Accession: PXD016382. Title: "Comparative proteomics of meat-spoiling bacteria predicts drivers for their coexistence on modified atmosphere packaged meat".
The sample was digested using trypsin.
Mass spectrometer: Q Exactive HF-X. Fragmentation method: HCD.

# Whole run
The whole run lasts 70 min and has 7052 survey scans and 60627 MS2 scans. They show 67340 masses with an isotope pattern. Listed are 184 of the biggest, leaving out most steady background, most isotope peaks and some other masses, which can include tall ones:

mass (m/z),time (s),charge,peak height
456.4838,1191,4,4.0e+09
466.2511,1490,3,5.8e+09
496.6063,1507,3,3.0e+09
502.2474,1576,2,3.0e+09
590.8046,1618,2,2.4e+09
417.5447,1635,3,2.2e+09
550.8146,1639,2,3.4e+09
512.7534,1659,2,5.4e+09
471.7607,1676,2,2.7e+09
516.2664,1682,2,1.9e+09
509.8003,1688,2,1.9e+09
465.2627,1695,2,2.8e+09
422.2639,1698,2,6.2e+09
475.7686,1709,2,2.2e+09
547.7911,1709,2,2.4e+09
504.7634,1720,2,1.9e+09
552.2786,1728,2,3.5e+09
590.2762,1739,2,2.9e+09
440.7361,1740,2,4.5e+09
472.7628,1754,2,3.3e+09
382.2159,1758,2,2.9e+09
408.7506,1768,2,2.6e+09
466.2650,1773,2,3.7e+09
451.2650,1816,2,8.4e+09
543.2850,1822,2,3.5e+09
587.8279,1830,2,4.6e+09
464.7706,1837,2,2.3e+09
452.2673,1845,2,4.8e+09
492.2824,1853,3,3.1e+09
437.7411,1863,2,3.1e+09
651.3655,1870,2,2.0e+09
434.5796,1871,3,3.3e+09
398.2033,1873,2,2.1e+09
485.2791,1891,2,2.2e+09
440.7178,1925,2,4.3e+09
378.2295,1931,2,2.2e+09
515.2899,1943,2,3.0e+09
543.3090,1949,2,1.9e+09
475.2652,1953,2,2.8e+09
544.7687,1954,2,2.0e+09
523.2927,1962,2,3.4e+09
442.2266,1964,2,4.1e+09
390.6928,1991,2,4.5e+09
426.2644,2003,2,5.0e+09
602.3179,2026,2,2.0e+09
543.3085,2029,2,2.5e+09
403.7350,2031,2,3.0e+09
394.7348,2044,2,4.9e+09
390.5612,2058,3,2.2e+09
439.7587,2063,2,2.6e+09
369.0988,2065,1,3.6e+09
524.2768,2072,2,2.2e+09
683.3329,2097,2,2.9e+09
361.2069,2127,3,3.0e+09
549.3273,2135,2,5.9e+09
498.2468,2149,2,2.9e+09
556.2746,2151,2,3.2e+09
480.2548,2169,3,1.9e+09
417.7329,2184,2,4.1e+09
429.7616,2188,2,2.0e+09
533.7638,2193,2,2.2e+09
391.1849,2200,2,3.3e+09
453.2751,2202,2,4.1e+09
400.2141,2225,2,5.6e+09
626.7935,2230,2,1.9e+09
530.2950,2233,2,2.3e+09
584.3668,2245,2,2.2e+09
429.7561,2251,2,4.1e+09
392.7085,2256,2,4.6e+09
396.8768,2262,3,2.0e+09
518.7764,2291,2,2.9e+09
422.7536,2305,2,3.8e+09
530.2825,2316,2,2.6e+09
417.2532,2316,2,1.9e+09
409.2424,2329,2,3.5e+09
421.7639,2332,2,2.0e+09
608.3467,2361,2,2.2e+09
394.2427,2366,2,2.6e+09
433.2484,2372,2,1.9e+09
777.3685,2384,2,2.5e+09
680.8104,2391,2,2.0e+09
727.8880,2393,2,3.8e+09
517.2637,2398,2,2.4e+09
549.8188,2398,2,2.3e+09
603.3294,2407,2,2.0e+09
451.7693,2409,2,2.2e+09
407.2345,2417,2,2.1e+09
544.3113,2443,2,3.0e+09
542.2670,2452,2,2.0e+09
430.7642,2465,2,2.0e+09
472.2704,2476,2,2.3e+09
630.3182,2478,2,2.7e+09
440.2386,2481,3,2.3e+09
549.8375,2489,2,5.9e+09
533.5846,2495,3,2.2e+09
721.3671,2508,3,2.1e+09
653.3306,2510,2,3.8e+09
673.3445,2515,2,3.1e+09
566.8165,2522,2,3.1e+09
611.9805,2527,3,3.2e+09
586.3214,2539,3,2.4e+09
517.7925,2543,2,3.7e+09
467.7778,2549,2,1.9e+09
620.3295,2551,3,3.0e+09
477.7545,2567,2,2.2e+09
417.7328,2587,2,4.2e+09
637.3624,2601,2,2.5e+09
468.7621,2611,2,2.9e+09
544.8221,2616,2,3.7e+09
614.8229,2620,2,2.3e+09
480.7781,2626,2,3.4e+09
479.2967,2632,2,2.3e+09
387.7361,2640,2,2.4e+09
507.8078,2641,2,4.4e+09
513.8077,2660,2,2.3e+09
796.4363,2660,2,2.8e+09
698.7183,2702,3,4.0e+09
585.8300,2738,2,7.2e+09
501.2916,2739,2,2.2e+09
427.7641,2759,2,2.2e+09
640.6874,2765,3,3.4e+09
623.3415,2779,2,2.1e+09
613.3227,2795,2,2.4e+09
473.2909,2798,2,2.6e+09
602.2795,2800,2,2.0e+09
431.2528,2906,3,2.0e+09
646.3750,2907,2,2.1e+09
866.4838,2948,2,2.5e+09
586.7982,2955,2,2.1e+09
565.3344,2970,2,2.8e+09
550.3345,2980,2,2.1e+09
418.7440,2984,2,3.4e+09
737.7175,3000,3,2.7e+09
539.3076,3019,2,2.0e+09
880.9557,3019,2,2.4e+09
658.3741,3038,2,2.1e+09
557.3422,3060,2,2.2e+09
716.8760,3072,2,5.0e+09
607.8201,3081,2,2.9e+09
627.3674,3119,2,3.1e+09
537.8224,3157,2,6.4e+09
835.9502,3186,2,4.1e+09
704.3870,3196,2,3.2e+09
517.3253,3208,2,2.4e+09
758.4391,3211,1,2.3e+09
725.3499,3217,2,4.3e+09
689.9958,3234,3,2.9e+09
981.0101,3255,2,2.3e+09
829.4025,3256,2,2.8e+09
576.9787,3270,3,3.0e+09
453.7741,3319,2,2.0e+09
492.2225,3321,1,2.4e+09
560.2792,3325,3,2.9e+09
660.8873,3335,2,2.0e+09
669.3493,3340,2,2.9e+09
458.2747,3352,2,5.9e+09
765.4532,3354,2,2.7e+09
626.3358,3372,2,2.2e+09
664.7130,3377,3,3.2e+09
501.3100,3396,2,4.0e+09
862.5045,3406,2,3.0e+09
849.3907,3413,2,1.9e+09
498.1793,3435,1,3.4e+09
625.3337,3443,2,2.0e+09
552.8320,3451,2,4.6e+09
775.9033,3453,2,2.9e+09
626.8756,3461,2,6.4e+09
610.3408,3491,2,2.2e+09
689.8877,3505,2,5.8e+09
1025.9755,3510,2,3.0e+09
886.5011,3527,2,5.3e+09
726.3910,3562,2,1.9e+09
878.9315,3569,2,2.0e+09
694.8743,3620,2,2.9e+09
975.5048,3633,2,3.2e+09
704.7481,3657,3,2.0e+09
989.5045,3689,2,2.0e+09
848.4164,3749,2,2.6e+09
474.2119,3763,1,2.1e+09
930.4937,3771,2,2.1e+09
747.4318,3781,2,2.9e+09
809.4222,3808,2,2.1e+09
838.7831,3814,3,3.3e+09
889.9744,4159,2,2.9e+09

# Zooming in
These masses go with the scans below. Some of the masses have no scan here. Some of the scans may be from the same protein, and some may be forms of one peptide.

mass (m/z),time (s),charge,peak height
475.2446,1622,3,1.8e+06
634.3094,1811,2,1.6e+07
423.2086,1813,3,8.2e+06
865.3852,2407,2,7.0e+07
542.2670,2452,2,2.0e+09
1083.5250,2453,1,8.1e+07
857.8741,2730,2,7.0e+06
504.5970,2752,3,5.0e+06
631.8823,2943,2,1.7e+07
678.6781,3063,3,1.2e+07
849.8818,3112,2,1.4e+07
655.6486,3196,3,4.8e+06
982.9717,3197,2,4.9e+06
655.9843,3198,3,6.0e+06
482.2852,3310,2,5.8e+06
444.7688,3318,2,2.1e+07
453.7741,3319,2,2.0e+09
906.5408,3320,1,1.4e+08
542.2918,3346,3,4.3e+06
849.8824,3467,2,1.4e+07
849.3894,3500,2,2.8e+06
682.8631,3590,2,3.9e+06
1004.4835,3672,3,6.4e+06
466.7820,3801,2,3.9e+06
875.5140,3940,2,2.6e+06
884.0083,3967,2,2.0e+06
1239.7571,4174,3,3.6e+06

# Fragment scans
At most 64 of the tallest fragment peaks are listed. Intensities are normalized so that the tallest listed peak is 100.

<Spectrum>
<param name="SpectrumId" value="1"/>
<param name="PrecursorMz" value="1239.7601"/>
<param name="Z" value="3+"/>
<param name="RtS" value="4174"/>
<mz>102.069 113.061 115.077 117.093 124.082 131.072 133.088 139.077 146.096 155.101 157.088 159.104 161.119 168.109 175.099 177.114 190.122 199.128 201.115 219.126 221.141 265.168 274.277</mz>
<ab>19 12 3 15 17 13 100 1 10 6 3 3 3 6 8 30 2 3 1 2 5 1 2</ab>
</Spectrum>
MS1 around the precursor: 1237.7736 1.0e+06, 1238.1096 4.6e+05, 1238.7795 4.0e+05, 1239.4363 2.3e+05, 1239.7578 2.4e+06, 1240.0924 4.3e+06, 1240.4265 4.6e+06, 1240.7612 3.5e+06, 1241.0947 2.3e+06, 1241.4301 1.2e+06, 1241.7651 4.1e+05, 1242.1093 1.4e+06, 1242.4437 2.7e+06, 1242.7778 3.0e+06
Fragment annotation: nothing assigned
Match: unassigned

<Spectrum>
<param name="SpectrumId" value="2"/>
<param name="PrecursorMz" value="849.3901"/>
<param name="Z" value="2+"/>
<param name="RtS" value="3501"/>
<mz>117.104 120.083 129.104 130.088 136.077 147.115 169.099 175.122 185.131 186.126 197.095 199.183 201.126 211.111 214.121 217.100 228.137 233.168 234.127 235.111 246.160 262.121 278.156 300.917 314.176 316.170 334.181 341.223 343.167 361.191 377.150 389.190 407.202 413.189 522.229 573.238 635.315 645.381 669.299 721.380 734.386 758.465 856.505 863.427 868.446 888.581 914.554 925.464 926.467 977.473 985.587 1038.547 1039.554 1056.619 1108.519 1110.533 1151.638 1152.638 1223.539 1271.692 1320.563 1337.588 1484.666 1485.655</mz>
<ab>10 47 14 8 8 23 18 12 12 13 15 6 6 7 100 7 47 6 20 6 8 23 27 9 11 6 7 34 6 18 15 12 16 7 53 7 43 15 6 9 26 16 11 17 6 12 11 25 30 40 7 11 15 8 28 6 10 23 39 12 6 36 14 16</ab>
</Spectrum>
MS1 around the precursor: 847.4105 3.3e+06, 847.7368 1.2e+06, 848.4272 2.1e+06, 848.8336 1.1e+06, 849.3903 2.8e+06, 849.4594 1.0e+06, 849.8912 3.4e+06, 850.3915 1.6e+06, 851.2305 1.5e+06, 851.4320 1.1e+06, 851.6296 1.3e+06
Fragment annotation: y1 +K (147.115) | y2 +M (278.156) | y3 +E (407.202) | y4 +D (522.229) | y5 +I (635.315) | y6 +V (734.386) | y7 +E (863.427) | y8 +N (977.473) | y9 +M (1108.519) | y10 +D (1223.539) | y11 +N (1337.588) | y11(2+) (669.299) | y12 +F (1484.666) | b2 +VN (214.121) | b3 +F (361.191) | y1-H2O (129.104) | y1-NH3 (130.088) | y3-H2O (389.190) | y11-NH3 (1320.563) | b2-NH3 (197.095) | b5-NH3 (573.238) | a2 (186.126) | internal NF-CO (234.127) | internal NF (262.121) | internal NEV (343.167) | internal FND (377.150) | immonium F (120.083)
Match: VNFNDMNEVIDEMK (near certain, 99%)
Protein: Alcohol dehydrogenase (adhP, A0AB35G155)

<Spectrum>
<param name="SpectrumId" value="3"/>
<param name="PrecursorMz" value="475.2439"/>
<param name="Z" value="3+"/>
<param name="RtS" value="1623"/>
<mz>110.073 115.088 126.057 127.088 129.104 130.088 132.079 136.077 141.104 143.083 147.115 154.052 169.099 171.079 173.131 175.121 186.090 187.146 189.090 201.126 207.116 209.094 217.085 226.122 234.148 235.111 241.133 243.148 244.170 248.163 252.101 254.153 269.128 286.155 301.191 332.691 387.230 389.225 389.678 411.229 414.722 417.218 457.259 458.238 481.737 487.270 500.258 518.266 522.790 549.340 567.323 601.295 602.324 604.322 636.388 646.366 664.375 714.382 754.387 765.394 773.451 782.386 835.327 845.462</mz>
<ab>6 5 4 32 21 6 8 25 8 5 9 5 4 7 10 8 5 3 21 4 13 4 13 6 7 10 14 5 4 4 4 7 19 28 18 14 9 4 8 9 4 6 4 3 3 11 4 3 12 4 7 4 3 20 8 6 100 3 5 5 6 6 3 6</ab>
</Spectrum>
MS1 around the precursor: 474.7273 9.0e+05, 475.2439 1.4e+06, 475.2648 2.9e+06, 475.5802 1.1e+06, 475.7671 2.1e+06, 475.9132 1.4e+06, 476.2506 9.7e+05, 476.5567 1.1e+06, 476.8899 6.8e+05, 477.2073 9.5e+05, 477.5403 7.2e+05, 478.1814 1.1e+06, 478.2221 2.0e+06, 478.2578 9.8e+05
Fragment annotation: y1 +R (175.121) | y5 (636.388) | y6 +H (773.451) | y6(2+) (387.230) | y8(2+) +AE (487.270) | y9(2+) +A (522.790) | y10(2+) +Y (604.322) | b2 +SE (217.085) | a2 (189.090) | immonium H (110.073) | immonium Y (136.077)
Match: SEYAAEHGYIKR (near certain, 99%)
Protein: Uncharacterized protein (KII88_01945, A0AB35FYB3)

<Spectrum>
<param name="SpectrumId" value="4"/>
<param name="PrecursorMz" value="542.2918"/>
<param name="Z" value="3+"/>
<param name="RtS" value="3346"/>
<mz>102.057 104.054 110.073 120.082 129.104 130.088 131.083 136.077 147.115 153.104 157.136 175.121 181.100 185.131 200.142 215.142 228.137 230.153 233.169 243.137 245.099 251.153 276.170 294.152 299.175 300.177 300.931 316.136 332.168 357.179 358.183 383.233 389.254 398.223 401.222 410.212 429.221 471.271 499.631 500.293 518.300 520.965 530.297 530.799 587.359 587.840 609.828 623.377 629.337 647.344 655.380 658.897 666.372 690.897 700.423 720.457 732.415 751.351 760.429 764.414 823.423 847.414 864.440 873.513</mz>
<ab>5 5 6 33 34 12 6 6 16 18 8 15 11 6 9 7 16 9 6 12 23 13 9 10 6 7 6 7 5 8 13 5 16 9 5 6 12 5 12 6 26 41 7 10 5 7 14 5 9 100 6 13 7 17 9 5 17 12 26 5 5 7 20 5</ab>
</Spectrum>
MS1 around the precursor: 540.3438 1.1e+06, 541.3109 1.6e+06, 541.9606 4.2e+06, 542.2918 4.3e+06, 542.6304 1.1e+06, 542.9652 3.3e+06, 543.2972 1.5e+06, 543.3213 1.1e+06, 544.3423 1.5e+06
Fragment annotation: y1 +R (175.121) | y2 +T (276.170) | y3 +I (389.254) | y4 +E (518.300) | y5 +E (647.344) | y6 +I (760.429) | y7 +L (873.513) | b6 (751.351) | b7 +L (864.440) | y4-H2O (500.293) | y5-H2O (629.337) | y10-NH3(2+) (609.828) | b7-NH3 (847.414) | immonium E (102.057) | immonium M (104.054) | immonium F (120.082)
Match: MKETFNLIEEITR selected as M+1 (near certain, 99%)
Protein: Uncharacterized protein (KII88_01945, A0AB35FYB3)

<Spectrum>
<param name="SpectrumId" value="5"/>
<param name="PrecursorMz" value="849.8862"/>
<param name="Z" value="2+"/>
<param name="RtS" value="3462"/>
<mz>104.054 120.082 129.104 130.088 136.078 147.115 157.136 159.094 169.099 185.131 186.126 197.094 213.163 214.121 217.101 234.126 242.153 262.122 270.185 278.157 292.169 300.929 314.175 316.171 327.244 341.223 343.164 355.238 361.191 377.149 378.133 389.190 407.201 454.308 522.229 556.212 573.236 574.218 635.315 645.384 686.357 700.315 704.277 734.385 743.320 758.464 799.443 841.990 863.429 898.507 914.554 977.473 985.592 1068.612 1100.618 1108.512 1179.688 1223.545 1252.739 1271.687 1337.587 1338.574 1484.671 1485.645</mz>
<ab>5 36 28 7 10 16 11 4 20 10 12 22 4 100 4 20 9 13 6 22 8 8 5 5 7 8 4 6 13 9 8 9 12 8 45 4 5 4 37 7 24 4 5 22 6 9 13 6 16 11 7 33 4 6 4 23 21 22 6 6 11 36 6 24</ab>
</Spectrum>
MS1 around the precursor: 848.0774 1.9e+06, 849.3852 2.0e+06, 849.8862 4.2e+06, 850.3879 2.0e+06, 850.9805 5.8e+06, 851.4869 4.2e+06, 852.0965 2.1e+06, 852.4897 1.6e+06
Relative to scan 2, this peptide measures about 0.99 Da heavier. The peaks in common include scan 2's y3, y4, y5, y6, y7, y8, y9 and y10. Shifted by that mass: scan 2's y11 to 1338.574, y12 to 1485.645.
Fragment annotation: y1 +K (147.115) | y2 +M (278.157) | y3 +E (407.201) | y4 +D (522.229) | y5 +I (635.315) | y6 +V (734.385) | y7 +E (863.429) | y8 +N (977.473) | y9 +M (1108.512) | y10 +D (1223.545) | y11 +N(deam) (1338.574) | y12 +F (1485.645) | y12(2+) (743.320) | b2 +VN (214.121) | b3 +F (361.191) | y1-H2O (129.104) | y1-NH3 (130.088) | y3-H2O (389.190) | b2-NH3 (197.094) | b5-H2O (573.236) | b5-NH3 (574.218) | b6-H2O (704.277) | a2 (186.126) | internal VI (213.163) | internal NF-CO (234.126) | internal NF (262.122) | internal NEV (343.164) | internal NFN(deam) (377.149) | internal FN(deam)D (378.133) | immonium M (104.054) | immonium F (120.082)
Match: VNFN(deam)DMNEVIDEMK (near certain, 98%)
Protein: Alcohol dehydrogenase (adhP, A0AB35G155)

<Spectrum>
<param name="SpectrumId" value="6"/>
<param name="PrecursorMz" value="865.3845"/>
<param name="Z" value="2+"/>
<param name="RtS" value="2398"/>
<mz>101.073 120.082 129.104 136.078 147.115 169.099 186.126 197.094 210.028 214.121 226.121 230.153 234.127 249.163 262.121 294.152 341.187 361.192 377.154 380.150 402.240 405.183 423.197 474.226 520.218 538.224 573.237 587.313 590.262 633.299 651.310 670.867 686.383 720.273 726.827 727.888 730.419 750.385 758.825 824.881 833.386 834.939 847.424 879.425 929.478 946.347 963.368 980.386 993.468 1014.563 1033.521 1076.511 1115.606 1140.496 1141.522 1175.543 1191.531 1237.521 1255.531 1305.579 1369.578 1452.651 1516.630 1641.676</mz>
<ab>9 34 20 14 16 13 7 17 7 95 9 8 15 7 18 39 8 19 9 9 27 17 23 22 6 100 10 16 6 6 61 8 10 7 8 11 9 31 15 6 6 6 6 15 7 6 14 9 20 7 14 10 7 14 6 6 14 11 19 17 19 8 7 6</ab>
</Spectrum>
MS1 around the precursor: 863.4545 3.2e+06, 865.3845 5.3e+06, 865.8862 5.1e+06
Relative to scan 2, this peptide measures about 31.99 Da heavier. Recurring here: scan 2's b2, b3 and y1. Shifted by that mass: that scan's y9 to 1140.496, y10 to 1255.531, y11 to 1369.578, y12 to 1516.630.
Fragment annotation: y1 +K (147.115) | y2 +M(ox) (294.152) | y3 +E (423.197) | y4 +D (538.224) | y5 +I (651.310) | y6 +V (750.385) | y7 +E (879.425) | y8 +N (993.468) | y9 +M(ox) (1140.496) | y10 +D (1255.531) | y11 +N (1369.578) | y12 +F (1516.630) | y12(2+) (758.825) | b2 +VN (214.121) | b3 +F (361.192) | b5 +ND (590.262) | b8 +M(ox)NE (980.386) | y1-H2O (129.104) | y2-CH4SO (230.153) | y3-H2O (405.183) | y4-CH4SO (474.226) | y4-H2O (520.218) | y5-CH4SO (587.313) | y5-H2O (633.299) | y6-CH4SO (686.383) | y9-CH4SO (1076.511) | y10-CH4SO (1191.531) | y10-H2O (1237.521) | y11-CH4SO (1305.579) | y12-CH4SO (1452.651) | y12-CH4SO(2+) (726.827) | b2-NH3 (197.094) | b5-NH3 (573.237) | b6-NH3 (720.273) | b8-NH3 (963.368) | a2 (186.126) | precursor-CH4SO(2+) (833.386) | internal NF-CO (234.127) | internal NF (262.121) | immonium F (120.082)
Match: VNFNDM(ox)NEVIDEM(ox)K (near certain, 99%)
Protein: Alcohol dehydrogenase (adhP, A0AB35G155)

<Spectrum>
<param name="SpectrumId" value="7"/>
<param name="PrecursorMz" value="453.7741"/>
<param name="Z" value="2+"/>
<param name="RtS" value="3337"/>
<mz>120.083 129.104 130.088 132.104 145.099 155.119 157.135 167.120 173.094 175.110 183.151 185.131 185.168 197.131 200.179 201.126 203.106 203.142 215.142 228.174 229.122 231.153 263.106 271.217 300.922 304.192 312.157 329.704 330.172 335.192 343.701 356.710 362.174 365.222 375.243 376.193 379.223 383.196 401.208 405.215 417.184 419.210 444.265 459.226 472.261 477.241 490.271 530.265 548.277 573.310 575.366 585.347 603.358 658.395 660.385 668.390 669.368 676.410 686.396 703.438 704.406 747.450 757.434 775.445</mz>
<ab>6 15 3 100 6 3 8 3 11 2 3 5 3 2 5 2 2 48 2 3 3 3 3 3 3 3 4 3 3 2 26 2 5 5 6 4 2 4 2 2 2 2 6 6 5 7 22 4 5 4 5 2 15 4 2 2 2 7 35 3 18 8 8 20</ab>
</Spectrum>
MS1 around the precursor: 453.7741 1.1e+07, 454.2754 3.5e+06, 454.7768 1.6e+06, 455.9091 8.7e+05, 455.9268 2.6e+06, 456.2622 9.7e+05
Fragment annotation: y1 +L (132.104) | y2 +A (203.142) | y3 +T (304.192) | b2 +KV (228.174) | b3 +F (375.243) | b4 +D (490.271) | b5 +L (603.358) | b6 +T (704.406) | b7 +A (775.445) | y2-H2O (185.131) | b4-H2O (472.261) | b5-H2O (585.347) | b6-H2O (686.396) | b6-H2O(2+) (343.701) | b7-H2O (757.434) | b7-H2O(2+) (379.223) | a2 (200.179) | a5 (575.366) | a6 (676.410) | a7 (747.450) | internal TA-CO (145.099) | internal TA (173.094) | internal LT-H2O (197.131) | internal DL-CO (201.126) | internal LT (215.142) | internal DL (229.122) | internal FD (263.106) | internal DLT-H2O (312.157) | internal DLT (330.172) | internal VFD (362.174) | internal FDL (376.193) | internal DLTA (401.208) | internal FDLT (477.241) | immonium F (120.083)
Match: KVFDLTAL (near certain, 99%)
Protein: Alcohol dehydrogenase (adhP, A0AB35G155)

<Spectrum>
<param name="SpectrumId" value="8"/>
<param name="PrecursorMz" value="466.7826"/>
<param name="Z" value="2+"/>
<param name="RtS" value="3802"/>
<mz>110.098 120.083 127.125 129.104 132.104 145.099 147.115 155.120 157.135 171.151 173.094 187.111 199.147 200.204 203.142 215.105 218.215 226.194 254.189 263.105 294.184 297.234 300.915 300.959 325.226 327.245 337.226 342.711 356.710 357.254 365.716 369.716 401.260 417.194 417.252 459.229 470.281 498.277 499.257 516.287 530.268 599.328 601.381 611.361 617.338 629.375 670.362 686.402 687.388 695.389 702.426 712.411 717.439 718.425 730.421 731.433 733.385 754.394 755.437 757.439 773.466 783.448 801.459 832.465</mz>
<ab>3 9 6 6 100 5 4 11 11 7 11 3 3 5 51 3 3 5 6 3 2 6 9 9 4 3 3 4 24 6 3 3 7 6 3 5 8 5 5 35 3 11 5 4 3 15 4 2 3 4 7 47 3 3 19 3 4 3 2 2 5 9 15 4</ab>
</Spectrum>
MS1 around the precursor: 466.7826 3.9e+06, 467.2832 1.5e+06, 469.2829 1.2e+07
Against scan 7, the neutral mass is about 26.02 Da heavier. Shared peaks include that scan's y1 and y2. Moved by the same mass: scan 7's b2 to 254.189, b3 to 401.260, b4 to 516.287, b5 to 629.375, b6 to 730.421.
Fragment annotation: y1 +L (132.104) | y2 +A (203.142) | b1 +(+26)-K (155.120) | b2 +V (254.189) | b3 +F (401.260) | b4 +D (516.287) | b5 +L (629.375) | b6 +T (730.421) | b6(2+) (365.716) | b7 +A (801.459) | b4-H2O (498.277) | b4-NH3 (499.257) | b5-H2O (611.361) | b6-H2O (712.411) | b6-H2O(2+) (356.710) | b7-H2O (783.448) | a1 (127.125) | a2 (226.194) | a5 (601.381) | a6 (702.426) | a7 (773.466) | internal TA-CO (145.099) | internal TA (173.094) | internal FD (263.105) | immonium F (120.083)
Match: (+26)-KVFDLTAL (likely, 80%)
Protein: Alcohol dehydrogenase (adhP, A0AB35G155), if the peptide is right

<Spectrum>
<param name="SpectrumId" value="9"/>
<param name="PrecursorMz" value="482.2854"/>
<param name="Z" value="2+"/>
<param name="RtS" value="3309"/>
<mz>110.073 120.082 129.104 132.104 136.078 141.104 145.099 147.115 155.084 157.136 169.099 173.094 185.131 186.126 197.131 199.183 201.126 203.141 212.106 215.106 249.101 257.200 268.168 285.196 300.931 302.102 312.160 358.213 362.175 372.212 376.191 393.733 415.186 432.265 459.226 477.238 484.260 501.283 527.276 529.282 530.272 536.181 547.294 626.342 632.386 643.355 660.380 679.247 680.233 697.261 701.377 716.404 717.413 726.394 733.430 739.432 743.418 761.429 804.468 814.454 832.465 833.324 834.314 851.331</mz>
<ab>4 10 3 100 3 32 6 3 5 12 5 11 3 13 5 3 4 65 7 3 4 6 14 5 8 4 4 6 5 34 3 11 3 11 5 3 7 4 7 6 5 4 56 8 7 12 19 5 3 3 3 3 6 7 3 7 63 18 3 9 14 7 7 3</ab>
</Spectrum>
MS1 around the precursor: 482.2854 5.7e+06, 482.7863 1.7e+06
Against scan 7, this peptide measures about 57.02 Da heavier. The peaks in common include that scan's y1 and y2. Shifted by that mass: that scan's b2 to 285.196, b3 to 432.265, b4 to 547.294, b5 to 660.380, b6 to 761.429.
Fragment annotation: y1 +L (132.104) | y2 +A (203.141) | b1 +(cam)-K (186.126) | b2 +V (285.196) | b3 +F (432.265) | b4 +D (547.294) | b5 +L (660.380) | b6 +T (761.429) | b7 +A (832.465) | y2-H2O (185.131) | b2-NH3 (268.168) | b4-H2O (529.282) | b4-NH3 (530.272) | b5-NH3 (643.355) | b6-H2O (743.418) | b6-H2O(2+) (372.212) | b7-H2O (814.454) | a2 (257.200) | a5 (632.386) | a6 (733.430) | a7 (804.468) | internal TA-CO (145.099) | internal TA-H2O (155.084) | internal TA (173.094) | internal VFD (362.175) | internal FDL (376.191) | internal FDLT (477.238) | immonium F (120.082)
Match: (cam)-KVFDLTAL (very likely, 85%); or K(cam)VFDLTAL (long shot, 5%)
The doubt is over which residue is modified.
Protein: Alcohol dehydrogenase (adhP, A0AB35G155)

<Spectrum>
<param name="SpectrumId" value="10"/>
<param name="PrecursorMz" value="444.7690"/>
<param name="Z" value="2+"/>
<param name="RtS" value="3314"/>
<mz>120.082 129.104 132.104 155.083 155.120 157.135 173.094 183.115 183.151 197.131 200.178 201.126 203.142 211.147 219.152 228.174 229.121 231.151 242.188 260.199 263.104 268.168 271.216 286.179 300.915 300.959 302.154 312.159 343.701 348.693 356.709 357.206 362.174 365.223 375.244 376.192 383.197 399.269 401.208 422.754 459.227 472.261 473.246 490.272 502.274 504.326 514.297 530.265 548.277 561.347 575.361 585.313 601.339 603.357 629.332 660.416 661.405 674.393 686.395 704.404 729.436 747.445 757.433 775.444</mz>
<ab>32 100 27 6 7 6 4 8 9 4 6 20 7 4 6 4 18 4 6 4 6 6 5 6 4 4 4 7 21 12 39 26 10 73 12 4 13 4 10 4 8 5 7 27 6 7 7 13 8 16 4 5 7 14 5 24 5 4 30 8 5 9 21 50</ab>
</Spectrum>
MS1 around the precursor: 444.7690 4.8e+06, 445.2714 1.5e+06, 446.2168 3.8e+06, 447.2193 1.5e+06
Against scan 7, the neutral mass is about 18.01 Da lighter. Recurring here: that scan's b2, b3, b4, b5, y1 and y2. Moved by the same mass: scan 7's b6 to 686.395, b7 to 757.433, y3 to 286.179.
Fragment annotation: y1 +L (132.104) | y2 +A (203.142) | y3 +T(-h2o) (286.179) | y4 +L (399.269) | y5 +D (514.297) | b2 +KV (228.174) | b3 +F (375.244) | b4 +D (490.272) | b5 +L (603.357) | b6 +T(-h2o) (686.395) | b6(2+) (343.701) | b7 +A (757.433) | y3-H2O (268.168) | b2-NH3 (211.147) | b4-H2O (472.261) | b4-NH3 (473.246) | a2 (200.178) | a5 (575.361) | a7 (729.436) | internal DLT(-h2o) (312.159) | internal VFD (362.174) | internal FDL (376.192) | internal DLT(-h2o)A (383.197) | internal FDLT(-h2o) (459.227) | immonium F (120.082)
Match: KVFDLT(-h2o)AL (very likely, 90%)
Protein: Alcohol dehydrogenase (adhP, A0AB35G155)

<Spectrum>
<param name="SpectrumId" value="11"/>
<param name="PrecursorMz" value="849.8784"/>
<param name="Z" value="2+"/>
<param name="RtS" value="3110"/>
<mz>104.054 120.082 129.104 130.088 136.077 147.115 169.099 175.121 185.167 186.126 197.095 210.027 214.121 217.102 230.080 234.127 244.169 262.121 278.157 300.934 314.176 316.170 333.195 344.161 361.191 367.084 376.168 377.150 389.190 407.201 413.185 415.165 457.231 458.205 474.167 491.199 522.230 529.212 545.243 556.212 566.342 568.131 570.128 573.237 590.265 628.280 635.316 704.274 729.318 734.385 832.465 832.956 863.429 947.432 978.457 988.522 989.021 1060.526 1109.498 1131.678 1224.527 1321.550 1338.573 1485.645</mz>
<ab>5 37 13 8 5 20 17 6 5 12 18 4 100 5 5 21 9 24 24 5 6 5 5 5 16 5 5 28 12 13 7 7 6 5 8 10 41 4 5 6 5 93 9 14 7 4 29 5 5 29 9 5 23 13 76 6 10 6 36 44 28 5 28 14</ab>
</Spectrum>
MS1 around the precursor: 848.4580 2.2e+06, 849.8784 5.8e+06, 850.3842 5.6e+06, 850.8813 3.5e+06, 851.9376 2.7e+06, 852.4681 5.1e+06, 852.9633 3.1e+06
Same precursor as scan 5, but 6 min earlier. A modification may sit on another residue here, which would move the fragments between the two sites. Recurring here: scan 5's y2, y3, y4, y5, y6, y7, y11 and y12.
Fragment annotation: y1 +K (147.115) | y2 +M (278.157) | y3 +E (407.201) | y4 +D (522.230) | y5 +I (635.316) | y6 +V (734.385) | y7 +E (863.429) | y8 +N(deam) (978.457) | y9 +M (1109.498) | y10 +D (1224.527) | y11 +N (1338.573) | y12 +F (1485.645) | b2 +VN (214.121) | b3 +F (361.191) | b5 +ND (590.265) | y1-H2O (129.104) | y1-NH3 (130.088) | y3-H2O (389.190) | y11-NH3 (1321.550) | b2-NH3 (197.095) | b3-NH3 (344.161) | b4-NH3 (458.205) | b5-NH3 (573.237) | b6-NH3 (704.274) | a2 (186.126) | a3 (333.195) | internal ND (230.080) | internal NF-CO (234.127) | internal NF (262.121) | internal NFN (376.168) | internal FND (377.150) | internal N(deam)EVI (457.231) | internal NFND (491.199) | immonium M (104.054) | immonium F (120.082)
Match: VNFNDMN(deam)EVIDEMK (near certain, 99%)
Protein: Alcohol dehydrogenase (adhP, A0AB35G155)

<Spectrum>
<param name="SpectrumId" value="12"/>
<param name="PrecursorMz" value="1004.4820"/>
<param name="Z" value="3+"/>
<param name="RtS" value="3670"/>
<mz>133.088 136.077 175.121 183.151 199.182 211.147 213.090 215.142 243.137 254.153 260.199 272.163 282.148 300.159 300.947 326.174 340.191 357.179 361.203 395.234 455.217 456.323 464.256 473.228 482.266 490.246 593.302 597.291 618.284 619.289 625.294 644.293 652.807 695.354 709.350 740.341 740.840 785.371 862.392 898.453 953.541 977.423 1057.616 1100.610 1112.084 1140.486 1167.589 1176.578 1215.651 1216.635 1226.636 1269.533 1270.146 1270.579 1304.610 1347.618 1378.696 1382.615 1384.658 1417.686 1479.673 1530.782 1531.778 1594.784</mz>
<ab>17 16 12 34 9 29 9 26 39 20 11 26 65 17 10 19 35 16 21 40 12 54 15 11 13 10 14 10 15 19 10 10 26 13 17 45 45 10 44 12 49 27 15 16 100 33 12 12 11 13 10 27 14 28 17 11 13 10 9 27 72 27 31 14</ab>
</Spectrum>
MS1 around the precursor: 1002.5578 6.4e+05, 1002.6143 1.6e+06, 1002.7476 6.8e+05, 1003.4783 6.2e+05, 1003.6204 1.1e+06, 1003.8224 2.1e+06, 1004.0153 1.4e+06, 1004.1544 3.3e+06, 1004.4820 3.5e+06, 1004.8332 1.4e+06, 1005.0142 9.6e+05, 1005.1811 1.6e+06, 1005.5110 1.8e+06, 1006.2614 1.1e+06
Fragment annotation: y1 +R (175.121) | y2 +W (361.203) | y3 +E (490.246) | y4 +E (619.289) | y6 +GW (862.392) | y7 +D (977.423) | y8 +Y (1140.486) | y9 +E (1269.533) | y10 +L (1382.615) | y11 +P (1479.673) | y11(2+) (740.341) | b2 +LE (243.137) | b3 +N (357.179) | b10 (1304.610) | b10(2+) (652.807) | b11 +L (1417.686) | b11(2+) (709.350) | b12 +L (1530.782) | b10-NH3(2+) (644.293) | a2 (215.142) | internal PLE (340.191) | internal PLEYD (618.284) | immonium Y (136.077) | y11(2+)+i (740.840) | b12+i (1531.778)
Match: LENYINEHYQLLPLEYDGWEEWR selected as M+2 (near certain, 99%)
Protein: Uncharacterized protein (KII88_01945, A0AB35FYB3)

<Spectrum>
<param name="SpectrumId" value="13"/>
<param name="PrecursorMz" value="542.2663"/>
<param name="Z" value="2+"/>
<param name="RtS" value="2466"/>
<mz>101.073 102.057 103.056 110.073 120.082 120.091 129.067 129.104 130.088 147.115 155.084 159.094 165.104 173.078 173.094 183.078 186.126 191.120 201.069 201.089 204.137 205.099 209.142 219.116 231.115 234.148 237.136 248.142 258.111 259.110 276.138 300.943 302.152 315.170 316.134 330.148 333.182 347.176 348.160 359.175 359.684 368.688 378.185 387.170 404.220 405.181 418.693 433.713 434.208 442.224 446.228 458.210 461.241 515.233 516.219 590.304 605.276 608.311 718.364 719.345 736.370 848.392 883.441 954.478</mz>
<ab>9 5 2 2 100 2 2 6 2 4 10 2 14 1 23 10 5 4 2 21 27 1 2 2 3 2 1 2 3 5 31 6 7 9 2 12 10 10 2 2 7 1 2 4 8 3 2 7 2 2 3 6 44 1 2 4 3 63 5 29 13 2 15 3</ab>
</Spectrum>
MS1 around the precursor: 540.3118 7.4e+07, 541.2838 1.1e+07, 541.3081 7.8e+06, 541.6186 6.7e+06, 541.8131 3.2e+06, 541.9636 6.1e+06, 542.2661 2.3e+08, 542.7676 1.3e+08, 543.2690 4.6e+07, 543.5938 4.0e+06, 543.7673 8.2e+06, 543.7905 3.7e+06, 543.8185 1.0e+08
Fragment annotation: y1 +K (147.115) | y2 +G (204.137) | y3 +E (333.182) | y4 +A (404.220) | y5 +G (461.241) | y6 +F (608.311) | y7 +Q (736.370) | y7(2+) (368.688) | y8 +F (883.441) | y8(2+) (442.224) | y9 +A (954.478) | b2 +EA (201.089) | b3 +F (348.160) | y1-H2O (129.104) | y1-NH3 (130.088) | y2-H2O (186.126) | y3-H2O (315.170) | y6-H2O (590.304) | y7-H2O (718.364) | y7-NH3 (719.345) | y7-H2O(2+) (359.684) | y8-NH3(2+) (433.713) | b2-H2O (183.078) | b3-H2O (330.148) | b4-H2O (458.210) | b5-H2O (605.276) | a1 (102.057) | a2 (173.094) | internal GA (129.067) | internal AF-CO (191.120) | internal FG (205.099) | internal AF (219.116) | internal FQ-CO (248.142) | internal GAE (258.111) | internal FQ (276.138) | internal AFQ (347.176) | internal FGAE (405.181) | immonium Q (101.073) | immonium F (120.082)
Match: EAFQFGAEGK (near certain, 99%)
Protein: Alcohol dehydrogenase (adhP, A0AB35G155)

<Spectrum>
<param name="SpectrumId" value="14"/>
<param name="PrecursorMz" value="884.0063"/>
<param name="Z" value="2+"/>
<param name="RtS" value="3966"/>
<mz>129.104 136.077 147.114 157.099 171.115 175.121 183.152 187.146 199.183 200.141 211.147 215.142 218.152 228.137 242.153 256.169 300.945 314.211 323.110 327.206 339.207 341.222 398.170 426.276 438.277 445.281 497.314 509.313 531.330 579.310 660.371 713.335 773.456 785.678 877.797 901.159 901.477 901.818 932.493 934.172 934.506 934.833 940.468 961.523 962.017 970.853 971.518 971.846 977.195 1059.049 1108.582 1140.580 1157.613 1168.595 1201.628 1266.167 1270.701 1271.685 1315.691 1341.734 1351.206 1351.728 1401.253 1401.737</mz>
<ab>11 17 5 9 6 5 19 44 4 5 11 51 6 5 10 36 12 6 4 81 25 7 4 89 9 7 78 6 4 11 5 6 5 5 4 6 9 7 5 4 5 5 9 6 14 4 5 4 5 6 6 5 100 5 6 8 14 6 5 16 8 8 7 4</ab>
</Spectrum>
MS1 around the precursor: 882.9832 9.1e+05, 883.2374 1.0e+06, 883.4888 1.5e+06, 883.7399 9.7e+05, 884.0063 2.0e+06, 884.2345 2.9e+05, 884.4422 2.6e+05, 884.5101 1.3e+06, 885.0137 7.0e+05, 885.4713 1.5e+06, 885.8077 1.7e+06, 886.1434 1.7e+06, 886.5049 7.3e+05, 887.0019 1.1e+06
Fragment annotation: y1 +K (147.114) | y2 +A (218.152) | y4 +NI (445.281) | y9 (932.493) | y11 +PQ (1157.613) | y11(2+) (579.310) | y12 +L (1270.701) | y13 +A (1341.734) | b1 +(carb)-L (157.099) | b2 +V (256.169) | b3 +A (327.206) | b4 +V (426.276) | b5 +A (497.314) | y2-H2O (200.141) | y3-NH3 (314.211) | y11-NH3 (1140.580) | a1 (129.104) | internal VA (171.115) | internal LP-CO (183.152) | internal LP (211.147) | internal LN (228.137) | internal AVA (242.153) | internal LPQ (339.207) | internal LNI (341.222) | internal PQGD (398.170)
Match: (carb)-LVAVALPQGDMALNIAK (very likely, 90%)
Protein: Alcohol dehydrogenase (adhP, A0AB35G155)

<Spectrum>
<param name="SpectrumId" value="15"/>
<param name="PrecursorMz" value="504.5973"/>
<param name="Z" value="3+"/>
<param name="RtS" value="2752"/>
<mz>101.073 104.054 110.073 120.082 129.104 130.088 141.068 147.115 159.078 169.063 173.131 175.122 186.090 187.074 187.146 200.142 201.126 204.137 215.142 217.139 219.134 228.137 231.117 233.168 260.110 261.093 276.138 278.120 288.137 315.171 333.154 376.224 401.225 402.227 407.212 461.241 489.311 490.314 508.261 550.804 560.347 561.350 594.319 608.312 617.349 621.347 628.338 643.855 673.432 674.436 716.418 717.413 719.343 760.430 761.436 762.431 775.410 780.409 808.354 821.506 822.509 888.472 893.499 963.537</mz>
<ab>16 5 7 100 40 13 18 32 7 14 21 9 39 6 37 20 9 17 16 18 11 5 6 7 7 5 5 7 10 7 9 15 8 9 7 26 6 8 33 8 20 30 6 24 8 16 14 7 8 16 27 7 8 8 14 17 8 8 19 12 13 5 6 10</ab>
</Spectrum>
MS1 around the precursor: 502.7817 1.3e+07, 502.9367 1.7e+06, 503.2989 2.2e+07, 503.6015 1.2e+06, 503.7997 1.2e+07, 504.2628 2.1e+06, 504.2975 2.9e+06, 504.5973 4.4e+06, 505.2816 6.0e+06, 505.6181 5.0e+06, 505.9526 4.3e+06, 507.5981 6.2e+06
Fragment annotation: y1 +K (147.115) | y2 +G (204.137) | y5 +GAE (461.241) | y6 +F (608.312) | b2 +AD (187.074) | b6 (628.338) | b7 +F (775.410) | y1-H2O (129.104) | y1-NH3 (130.088) | y3-H2O (315.171) | y7-NH3 (719.343) | b2-H2O (169.063) | a2 (159.078) | internal FGA (276.138) | immonium Q (101.073) | immonium F (120.082)
Match: ADLKEAFQFGAEGK selected as M+1 (near certain, 99%)
Protein: Alcohol dehydrogenase (adhP, A0AB35G155)

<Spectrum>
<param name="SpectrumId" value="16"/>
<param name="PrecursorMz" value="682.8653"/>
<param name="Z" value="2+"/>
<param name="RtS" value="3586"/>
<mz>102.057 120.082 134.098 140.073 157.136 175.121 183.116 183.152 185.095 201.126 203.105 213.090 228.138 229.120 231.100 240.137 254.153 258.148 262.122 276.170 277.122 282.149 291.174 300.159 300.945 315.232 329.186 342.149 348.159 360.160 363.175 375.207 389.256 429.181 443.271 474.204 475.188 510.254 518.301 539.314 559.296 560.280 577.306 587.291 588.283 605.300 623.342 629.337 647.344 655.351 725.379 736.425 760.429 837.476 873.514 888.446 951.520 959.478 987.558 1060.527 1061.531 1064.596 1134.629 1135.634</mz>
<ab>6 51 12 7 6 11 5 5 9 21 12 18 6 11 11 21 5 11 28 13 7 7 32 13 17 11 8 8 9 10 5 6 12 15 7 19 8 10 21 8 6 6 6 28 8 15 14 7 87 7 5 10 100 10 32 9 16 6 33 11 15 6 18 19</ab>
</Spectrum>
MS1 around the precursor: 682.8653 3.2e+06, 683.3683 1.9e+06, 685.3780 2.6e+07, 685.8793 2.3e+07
Fragment annotation: y1 +R (175.121) | y2 +T (276.170) | y3 +I (389.256) | y4 +E (518.301) | y5 +E (647.344) | y6 +I (760.429) | y7 +L (873.514) | y8 +N (987.558) | y9 +F (1134.629) | b2 +ET (231.100) | b5 +FNL (605.300) | y5-H2O (629.337) | b2-H2O (213.090) | b3-H2O (360.160) | b4-H2O (474.204) | b4-NH3 (475.188) | b5-H2O (587.291) | a1 (102.057) | a2 (203.105) | a5 (577.306) | internal NL (228.138) | internal FN (262.122) | internal FNL (375.207) | immonium F (120.082) | y9+i (1135.634)
Match: ETFNLIEEITR (near certain, 99%)
Protein: Uncharacterized protein (KII88_01945, A0AB35FYB3)
Probably mixed in: EVALNTIIFMGR, 2+, precursor 682.38. Ions: b2 (229.120) | b3 (300.159) | y4 (510.254) | y5 (623.342) | y6 (736.425) | y7 (837.476) | y8 (951.520)

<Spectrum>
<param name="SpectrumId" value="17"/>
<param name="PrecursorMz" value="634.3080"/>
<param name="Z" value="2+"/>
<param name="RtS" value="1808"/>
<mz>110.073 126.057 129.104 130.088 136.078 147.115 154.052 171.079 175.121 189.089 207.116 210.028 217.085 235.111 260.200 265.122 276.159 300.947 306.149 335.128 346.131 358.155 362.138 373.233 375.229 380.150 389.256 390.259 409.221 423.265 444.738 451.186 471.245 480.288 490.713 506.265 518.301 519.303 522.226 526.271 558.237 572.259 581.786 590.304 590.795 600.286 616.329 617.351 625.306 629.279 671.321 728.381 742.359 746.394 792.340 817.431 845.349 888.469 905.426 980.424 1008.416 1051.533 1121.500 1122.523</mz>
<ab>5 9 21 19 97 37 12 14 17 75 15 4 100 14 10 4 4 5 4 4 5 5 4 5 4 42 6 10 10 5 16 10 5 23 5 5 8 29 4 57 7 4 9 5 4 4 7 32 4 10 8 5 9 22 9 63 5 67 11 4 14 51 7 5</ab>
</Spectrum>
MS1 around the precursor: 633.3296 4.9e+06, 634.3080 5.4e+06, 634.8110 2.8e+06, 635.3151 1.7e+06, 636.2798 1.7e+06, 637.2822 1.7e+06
Against scan 3, the neutral mass is about 156.11 Da lighter. Recurring here: that scan's b2. Shifted by that mass, divided by the ion's charge: that scan's y5 to 480.288 (y4 here), y6 to 617.351 (y5 here), y8(2+) to 409.221 (y7(2+) here), y9(2+) to 444.738 (y8(2+) here), y10(2+) to 526.271 (y9(2+) here).
Fragment annotation: y1 +K (147.115) | y2 +I (260.200) | y3 +Y (423.265) | y4 +G (480.288) | y5 +H (617.351) | y6 +E (746.394) | y7 +A (817.431) | y7(2+) (409.221) | y8 +A (888.469) | y8(2+) (444.738) | y9 +Y (1051.533) | y9(2+) (526.271) | y10(2+) +E (590.795) | b2 +SE (217.085) | b3 +Y (380.150) | b4 +A (451.186) | b5 +A (522.226) | b8 +EHG (845.349) | b9 +Y (1008.416) | b10 +I (1121.500) | y1-H2O (129.104) | y1-NH3 (130.088) | y6-H2O (728.381) | y10-H2O(2+) (581.786) | b3-H2O (362.138) | a2 (189.089) | a9 (980.424) | precursor-H2O(2+) (625.306) | internal YA-CO (207.116) | internal YA (235.111) | internal YAA (306.149) | internal HGY (358.155) | internal HGYI (471.245) | immonium H (110.073) | immonium Y (136.078)
Match: SEYAAEHGYIK (near certain, 99%)
Protein: Uncharacterized protein (KII88_01945, A0AB35FYB3)

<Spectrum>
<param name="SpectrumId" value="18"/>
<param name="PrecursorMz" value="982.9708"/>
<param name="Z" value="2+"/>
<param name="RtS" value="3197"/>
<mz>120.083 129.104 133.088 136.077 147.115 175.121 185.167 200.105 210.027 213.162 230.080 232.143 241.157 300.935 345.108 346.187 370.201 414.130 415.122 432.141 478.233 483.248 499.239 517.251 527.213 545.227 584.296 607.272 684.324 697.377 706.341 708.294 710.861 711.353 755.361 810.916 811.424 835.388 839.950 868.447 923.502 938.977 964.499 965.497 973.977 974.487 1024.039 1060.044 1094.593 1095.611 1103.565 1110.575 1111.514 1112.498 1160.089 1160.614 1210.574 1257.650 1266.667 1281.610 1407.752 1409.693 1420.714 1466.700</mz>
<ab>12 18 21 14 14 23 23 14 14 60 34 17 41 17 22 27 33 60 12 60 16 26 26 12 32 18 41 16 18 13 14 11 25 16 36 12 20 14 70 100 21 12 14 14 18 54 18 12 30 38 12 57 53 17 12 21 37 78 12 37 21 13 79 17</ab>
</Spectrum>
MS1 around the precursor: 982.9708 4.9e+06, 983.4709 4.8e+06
Fragment annotation: y1 +R (175.121) | y2 +G (232.143) | y3 +N (346.187) | y4 +H (483.248) | y5 +T (584.296) | y6 +I (697.377) | y7 +N (811.424) | y8 +G (868.447) | y10 +EL (1110.575) | y11 +F (1257.650) | y12 +Y (1420.714) | y12(2+) (710.861) | y14(2+) +SI (810.916) | b2 +ND (230.080) | b3 +D (345.108) | b4 +S (432.141) | b5 +I (545.227) | b6 +Y (708.294) | y9-NH3 (964.499) | b4-H2O (414.130) | b5-H2O (527.213) | immonium F (120.083) | immonium Y (136.077) | y9-NH3+i (965.497)
Match: NDDSIYFELGNITHNGR (near certain, 99%)
Protein: Uncharacterized protein (KII88_01945, A0AB35FYB3)

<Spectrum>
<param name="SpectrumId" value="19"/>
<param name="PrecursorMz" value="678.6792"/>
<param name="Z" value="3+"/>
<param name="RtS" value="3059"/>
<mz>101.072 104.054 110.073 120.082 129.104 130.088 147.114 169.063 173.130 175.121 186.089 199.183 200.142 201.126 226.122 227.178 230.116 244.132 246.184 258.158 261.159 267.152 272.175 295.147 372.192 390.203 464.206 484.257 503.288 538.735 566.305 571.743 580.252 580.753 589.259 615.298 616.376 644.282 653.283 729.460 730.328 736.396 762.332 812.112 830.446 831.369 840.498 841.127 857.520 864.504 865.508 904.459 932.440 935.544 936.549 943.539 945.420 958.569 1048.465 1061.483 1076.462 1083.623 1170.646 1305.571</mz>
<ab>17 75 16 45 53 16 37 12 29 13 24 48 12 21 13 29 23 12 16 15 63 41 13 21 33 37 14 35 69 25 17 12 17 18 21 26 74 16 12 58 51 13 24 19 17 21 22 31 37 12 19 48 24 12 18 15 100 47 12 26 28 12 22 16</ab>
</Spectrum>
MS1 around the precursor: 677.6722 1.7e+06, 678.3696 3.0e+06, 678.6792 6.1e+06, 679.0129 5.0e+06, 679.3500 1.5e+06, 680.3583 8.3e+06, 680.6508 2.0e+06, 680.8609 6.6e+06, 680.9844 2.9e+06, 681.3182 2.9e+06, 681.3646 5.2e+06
Fragment annotation: y1 +K (147.114) | y2 +N (261.159) | y3 +E (390.203) | y4 +L (503.288) | y5 +L (616.376) | y6 +I (729.460) | y7 +Q (857.520) | y8 +T (958.569) | b2 +RT (258.158) | b4 +PE (484.257) | b5 +M (615.298) | b6 +D (730.328) | b7 +T (831.369) | b8 +N (945.420) | b9 +M (1076.462) | b9(2+) (538.735) | b10(2+) +T (589.259) | b11 +Q (1305.571) | b11(2+) (653.283) | y1-H2O (129.104) | y1-NH3 (130.088) | y2-NH3 (244.132) | y3-H2O (372.192) | y7-NH3 (840.498) | b8-H2O(2+) (464.206) | b10-H2O(2+) (580.252) | b11-H2O(2+) (644.282) | a9 (1048.465) | internal IL-CO (199.183) | internal IL (227.178) | internal TQ (230.116) | immonium Q (101.072) | immonium M (104.054) | b10-H2O(2+)+i (580.753)
Match: RTPEMDTNMTQILLENK (near certain, 99%)
Protein: a variant or close relative of Uncharacterized protein (KII88_01945, A0AB35FYB3)

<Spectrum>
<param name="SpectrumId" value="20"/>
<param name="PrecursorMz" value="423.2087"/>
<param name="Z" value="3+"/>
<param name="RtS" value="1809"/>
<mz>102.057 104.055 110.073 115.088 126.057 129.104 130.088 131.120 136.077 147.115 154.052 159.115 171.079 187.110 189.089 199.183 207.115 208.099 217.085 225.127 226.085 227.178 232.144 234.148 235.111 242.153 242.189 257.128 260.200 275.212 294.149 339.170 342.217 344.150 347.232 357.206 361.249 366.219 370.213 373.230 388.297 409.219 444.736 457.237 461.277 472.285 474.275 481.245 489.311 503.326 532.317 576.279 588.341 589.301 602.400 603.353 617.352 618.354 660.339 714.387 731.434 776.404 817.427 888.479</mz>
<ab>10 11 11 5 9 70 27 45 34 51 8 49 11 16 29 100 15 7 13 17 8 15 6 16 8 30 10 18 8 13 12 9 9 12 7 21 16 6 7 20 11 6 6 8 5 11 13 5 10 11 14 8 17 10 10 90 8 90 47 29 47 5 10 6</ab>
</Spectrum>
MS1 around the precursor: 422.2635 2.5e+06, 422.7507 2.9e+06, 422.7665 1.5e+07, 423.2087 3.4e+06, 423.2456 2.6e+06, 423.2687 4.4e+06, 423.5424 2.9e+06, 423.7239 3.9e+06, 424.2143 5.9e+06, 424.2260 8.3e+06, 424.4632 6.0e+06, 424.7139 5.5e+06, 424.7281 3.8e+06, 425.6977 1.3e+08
The same neutral mass as scan 17, at another charge and at about the same time. The peaks in common include scan 17's b2, y1, y2, y5, y7, y7(2+), y8 and y8(2+).
Fragment annotation: y1 +K (147.115) | y2 +I (260.200) | y5 +HGY (617.352) | y7 +AE (817.427) | y7(2+) (409.219) | y8 +A (888.479) | y8(2+) (444.736) | b2 +SE (217.085) | y1-H2O (129.104) | y1-NH3 (130.088) | y2-H2O (242.189) | a2 (189.089) | immonium E (102.057) | immonium H (110.073) | immonium Y (136.077)
Match: SEYAAEHGYIK (near certain, 99%)
Protein: Uncharacterized protein (KII88_01945, A0AB35FYB3)

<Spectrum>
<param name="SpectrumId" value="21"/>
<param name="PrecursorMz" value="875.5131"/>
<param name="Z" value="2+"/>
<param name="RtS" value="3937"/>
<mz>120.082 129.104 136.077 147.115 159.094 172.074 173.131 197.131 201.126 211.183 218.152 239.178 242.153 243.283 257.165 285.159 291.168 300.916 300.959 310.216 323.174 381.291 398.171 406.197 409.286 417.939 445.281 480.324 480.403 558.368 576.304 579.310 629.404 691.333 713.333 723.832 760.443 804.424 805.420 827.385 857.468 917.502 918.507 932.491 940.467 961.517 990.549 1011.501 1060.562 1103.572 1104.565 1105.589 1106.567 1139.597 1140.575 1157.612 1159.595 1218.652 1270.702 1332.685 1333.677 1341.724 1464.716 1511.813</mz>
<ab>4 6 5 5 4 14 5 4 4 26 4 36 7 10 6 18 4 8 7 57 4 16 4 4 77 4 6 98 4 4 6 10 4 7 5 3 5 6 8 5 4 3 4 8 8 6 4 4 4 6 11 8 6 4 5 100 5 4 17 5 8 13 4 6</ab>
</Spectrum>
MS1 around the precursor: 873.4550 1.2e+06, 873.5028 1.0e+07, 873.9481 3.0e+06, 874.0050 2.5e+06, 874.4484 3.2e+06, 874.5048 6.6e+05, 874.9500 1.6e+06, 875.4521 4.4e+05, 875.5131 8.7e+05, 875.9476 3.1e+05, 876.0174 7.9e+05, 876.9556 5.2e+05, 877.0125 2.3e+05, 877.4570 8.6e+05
Relative to scan 14, this peptide measures about 16.99 Da lighter. Recurring here: that scan's y1, y2, y4, y9, y11, y11(2+), y12 and y13. Moved by the same mass: scan 14's b2 to 239.178, b3 to 310.216, b4 to 409.286, b5 to 480.324.
Fragment annotation: y1 +K (147.115) | y2 +A (218.152) | y4 +NI (445.281) | y5 +L (558.368) | y6 +A (629.404) | y7 +M (760.443) | y9 +GD (932.491) | y10 +Q (1060.562) | y11 +P (1157.612) | y11(2+) (579.310) | y12 +L (1270.702) | y13 +A (1341.724) | b2 +(+26)-LV (239.178) | b3 +A (310.216) | b4 +V (409.286) | b5 +A (480.324) | y1-H2O (129.104) | y2-NH3 (201.126) | y8-H2O (857.468) | y11-H2O (1139.597) | y11-NH3 (1140.575) | a2 (211.183) | a4 (381.291) | internal AVA (242.153) | internal PQGD (398.171)
Match: (+26)-LVAVALPQGDMALNIAK (very likely, 90%)
Protein: Alcohol dehydrogenase (adhP, A0AB35G155)

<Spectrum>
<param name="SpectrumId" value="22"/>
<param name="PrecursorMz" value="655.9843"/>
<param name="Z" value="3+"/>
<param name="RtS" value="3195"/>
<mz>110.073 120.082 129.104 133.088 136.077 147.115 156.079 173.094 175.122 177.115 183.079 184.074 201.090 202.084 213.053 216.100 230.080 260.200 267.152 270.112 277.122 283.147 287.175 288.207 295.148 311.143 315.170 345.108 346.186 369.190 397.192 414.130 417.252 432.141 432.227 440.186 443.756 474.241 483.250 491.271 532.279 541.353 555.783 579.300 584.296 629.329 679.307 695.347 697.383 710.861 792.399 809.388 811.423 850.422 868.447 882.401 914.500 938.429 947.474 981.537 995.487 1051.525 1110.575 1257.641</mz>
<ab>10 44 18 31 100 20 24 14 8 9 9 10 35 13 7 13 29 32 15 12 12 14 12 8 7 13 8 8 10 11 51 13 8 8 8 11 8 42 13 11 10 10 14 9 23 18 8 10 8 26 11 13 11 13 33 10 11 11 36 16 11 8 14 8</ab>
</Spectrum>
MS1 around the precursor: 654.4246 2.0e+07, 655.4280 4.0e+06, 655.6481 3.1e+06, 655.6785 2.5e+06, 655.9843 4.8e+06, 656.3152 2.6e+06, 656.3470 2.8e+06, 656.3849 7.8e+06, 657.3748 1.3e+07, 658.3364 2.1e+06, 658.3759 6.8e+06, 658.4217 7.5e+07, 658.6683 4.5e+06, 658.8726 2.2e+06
Fragment annotation: y1 +R (175.122) | y3 +NG (346.186) | y4 +H (483.250) | y5 +T (584.296) | y6 +I (697.383) | y7 +N (811.423) | y8 +G (868.447) | y9 +L (981.537) | y9(2+) (491.271) | y10 +E (1110.575) | y11 +F (1257.641) | y11(2+) (629.329) | y12(2+) +Y (710.861) | b2 +ND (230.080) | b3 +D (345.108) | b4 +S (432.141) | b2-NH3 (213.053) | b4-H2O (414.130) | a2 (202.084) | internal FE (277.122) | internal YF-CO (283.147) | internal YF (311.143) | internal YFE (440.186) | immonium H (110.073) | immonium F (120.082) | immonium Y (136.077)
Match: NDDSIYFELGNITHNGR selected as M+1 (near certain, 99%)
Protein: Uncharacterized protein (KII88_01945, A0AB35FYB3)

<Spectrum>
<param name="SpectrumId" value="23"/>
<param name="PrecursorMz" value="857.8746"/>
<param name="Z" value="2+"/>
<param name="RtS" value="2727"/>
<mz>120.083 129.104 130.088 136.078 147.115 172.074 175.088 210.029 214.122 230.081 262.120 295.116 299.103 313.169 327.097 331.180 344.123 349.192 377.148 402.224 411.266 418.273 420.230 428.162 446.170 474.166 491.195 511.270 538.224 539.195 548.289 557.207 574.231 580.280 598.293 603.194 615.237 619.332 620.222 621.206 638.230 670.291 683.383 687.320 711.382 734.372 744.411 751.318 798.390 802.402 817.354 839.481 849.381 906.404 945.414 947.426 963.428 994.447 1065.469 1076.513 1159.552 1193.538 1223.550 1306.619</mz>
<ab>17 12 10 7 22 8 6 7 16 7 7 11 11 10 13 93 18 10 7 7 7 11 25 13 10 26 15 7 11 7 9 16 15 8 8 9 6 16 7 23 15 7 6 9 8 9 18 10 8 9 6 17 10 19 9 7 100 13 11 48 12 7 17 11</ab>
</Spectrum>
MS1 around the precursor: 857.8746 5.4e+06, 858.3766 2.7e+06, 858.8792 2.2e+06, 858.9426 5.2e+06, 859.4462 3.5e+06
Fragment annotation: y1 +K (147.115) | y4 +DEM(ox) (538.224) | y8 (994.447) | y12(2+) (751.318) | b2 +VN (214.122) | y1-H2O (129.104) | y1-NH3 (130.088) | immonium F (120.083)
Match: VNFNDMN(deam)EVIDEM(ox)K (toss-up, 40%)
Protein: Alcohol dehydrogenase (adhP, A0AB35G155), if the peptide is right

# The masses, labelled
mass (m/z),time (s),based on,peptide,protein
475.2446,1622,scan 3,SEYAAEHGYIKR,Uncharacterized protein (A0AB35FYB3)
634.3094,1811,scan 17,SEYAAEHGYIK,Uncharacterized protein (A0AB35FYB3)
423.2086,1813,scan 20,SEYAAEHGYIK,Uncharacterized protein (A0AB35FYB3)
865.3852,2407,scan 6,VNFNDM(ox)NEVIDEM(ox)K,adhP
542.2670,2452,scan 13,EAFQFGAEGK,adhP
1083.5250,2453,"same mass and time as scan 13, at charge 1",EAFQFGAEGK,adhP
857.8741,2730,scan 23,VNFNDMN(deam)EVIDEM(ox)K (only a guess),"adhP, if the peptide is right"
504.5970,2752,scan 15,ADLKEAFQFGAEGK selected as M+1,adhP
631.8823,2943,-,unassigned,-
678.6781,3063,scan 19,RTPEMDTNMTQILLENK,a variant or close relative of Uncharacterized protein (A0AB35FYB3)
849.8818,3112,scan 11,VNFNDMN(deam)EVIDEMK,adhP
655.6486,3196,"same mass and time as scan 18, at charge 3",NDDSIYFELGNITHNGR,Uncharacterized protein (A0AB35FYB3)
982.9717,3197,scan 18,NDDSIYFELGNITHNGR,Uncharacterized protein (A0AB35FYB3)
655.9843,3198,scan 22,NDDSIYFELGNITHNGR selected as M+1,Uncharacterized protein (A0AB35FYB3)
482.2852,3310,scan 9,(cam)-KVFDLTAL (site uncertain),adhP
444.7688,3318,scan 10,KVFDLT(-h2o)AL,adhP
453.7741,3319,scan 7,KVFDLTAL,adhP
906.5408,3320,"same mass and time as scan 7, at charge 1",KVFDLTAL,adhP
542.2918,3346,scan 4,MKETFNLIEEITR selected as M+1,Uncharacterized protein (A0AB35FYB3)
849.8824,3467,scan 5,VNFN(deam)DMNEVIDEMK,adhP
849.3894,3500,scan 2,VNFNDMNEVIDEMK,adhP
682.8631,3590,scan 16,ETFNLIEEITR,Uncharacterized protein (A0AB35FYB3)
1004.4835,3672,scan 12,LENYINEHYQLLPLEYDGWEEWR selected as M+2,Uncharacterized protein (A0AB35FYB3)
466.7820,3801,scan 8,(+26)-KVFDLTAL (uncertain),"adhP, if the peptide is right"
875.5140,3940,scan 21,(+26)-LVAVALPQGDMALNIAK,adhP
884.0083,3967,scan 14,(carb)-LVAVALPQGDMALNIAK,adhP
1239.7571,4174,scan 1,unassigned,-

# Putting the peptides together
- Scans 2, 5, 6, 7, 9, 10, 11, 13, 14, 15 and 21: 5 peptides of Alcohol dehydrogenase (adhP, A0AB35G155). These scans cover residues 269-285, 302-315, 323-336 and 344-351 of its 351 residues. Scans 8 and 23 may belong here too.
- Scans 3, 4, 12, 16, 17, 18, 19, 20 and 22: 7 peptides of Uncharacterized protein (KII88_01945, A0AB35FYB3) or of its close relatives.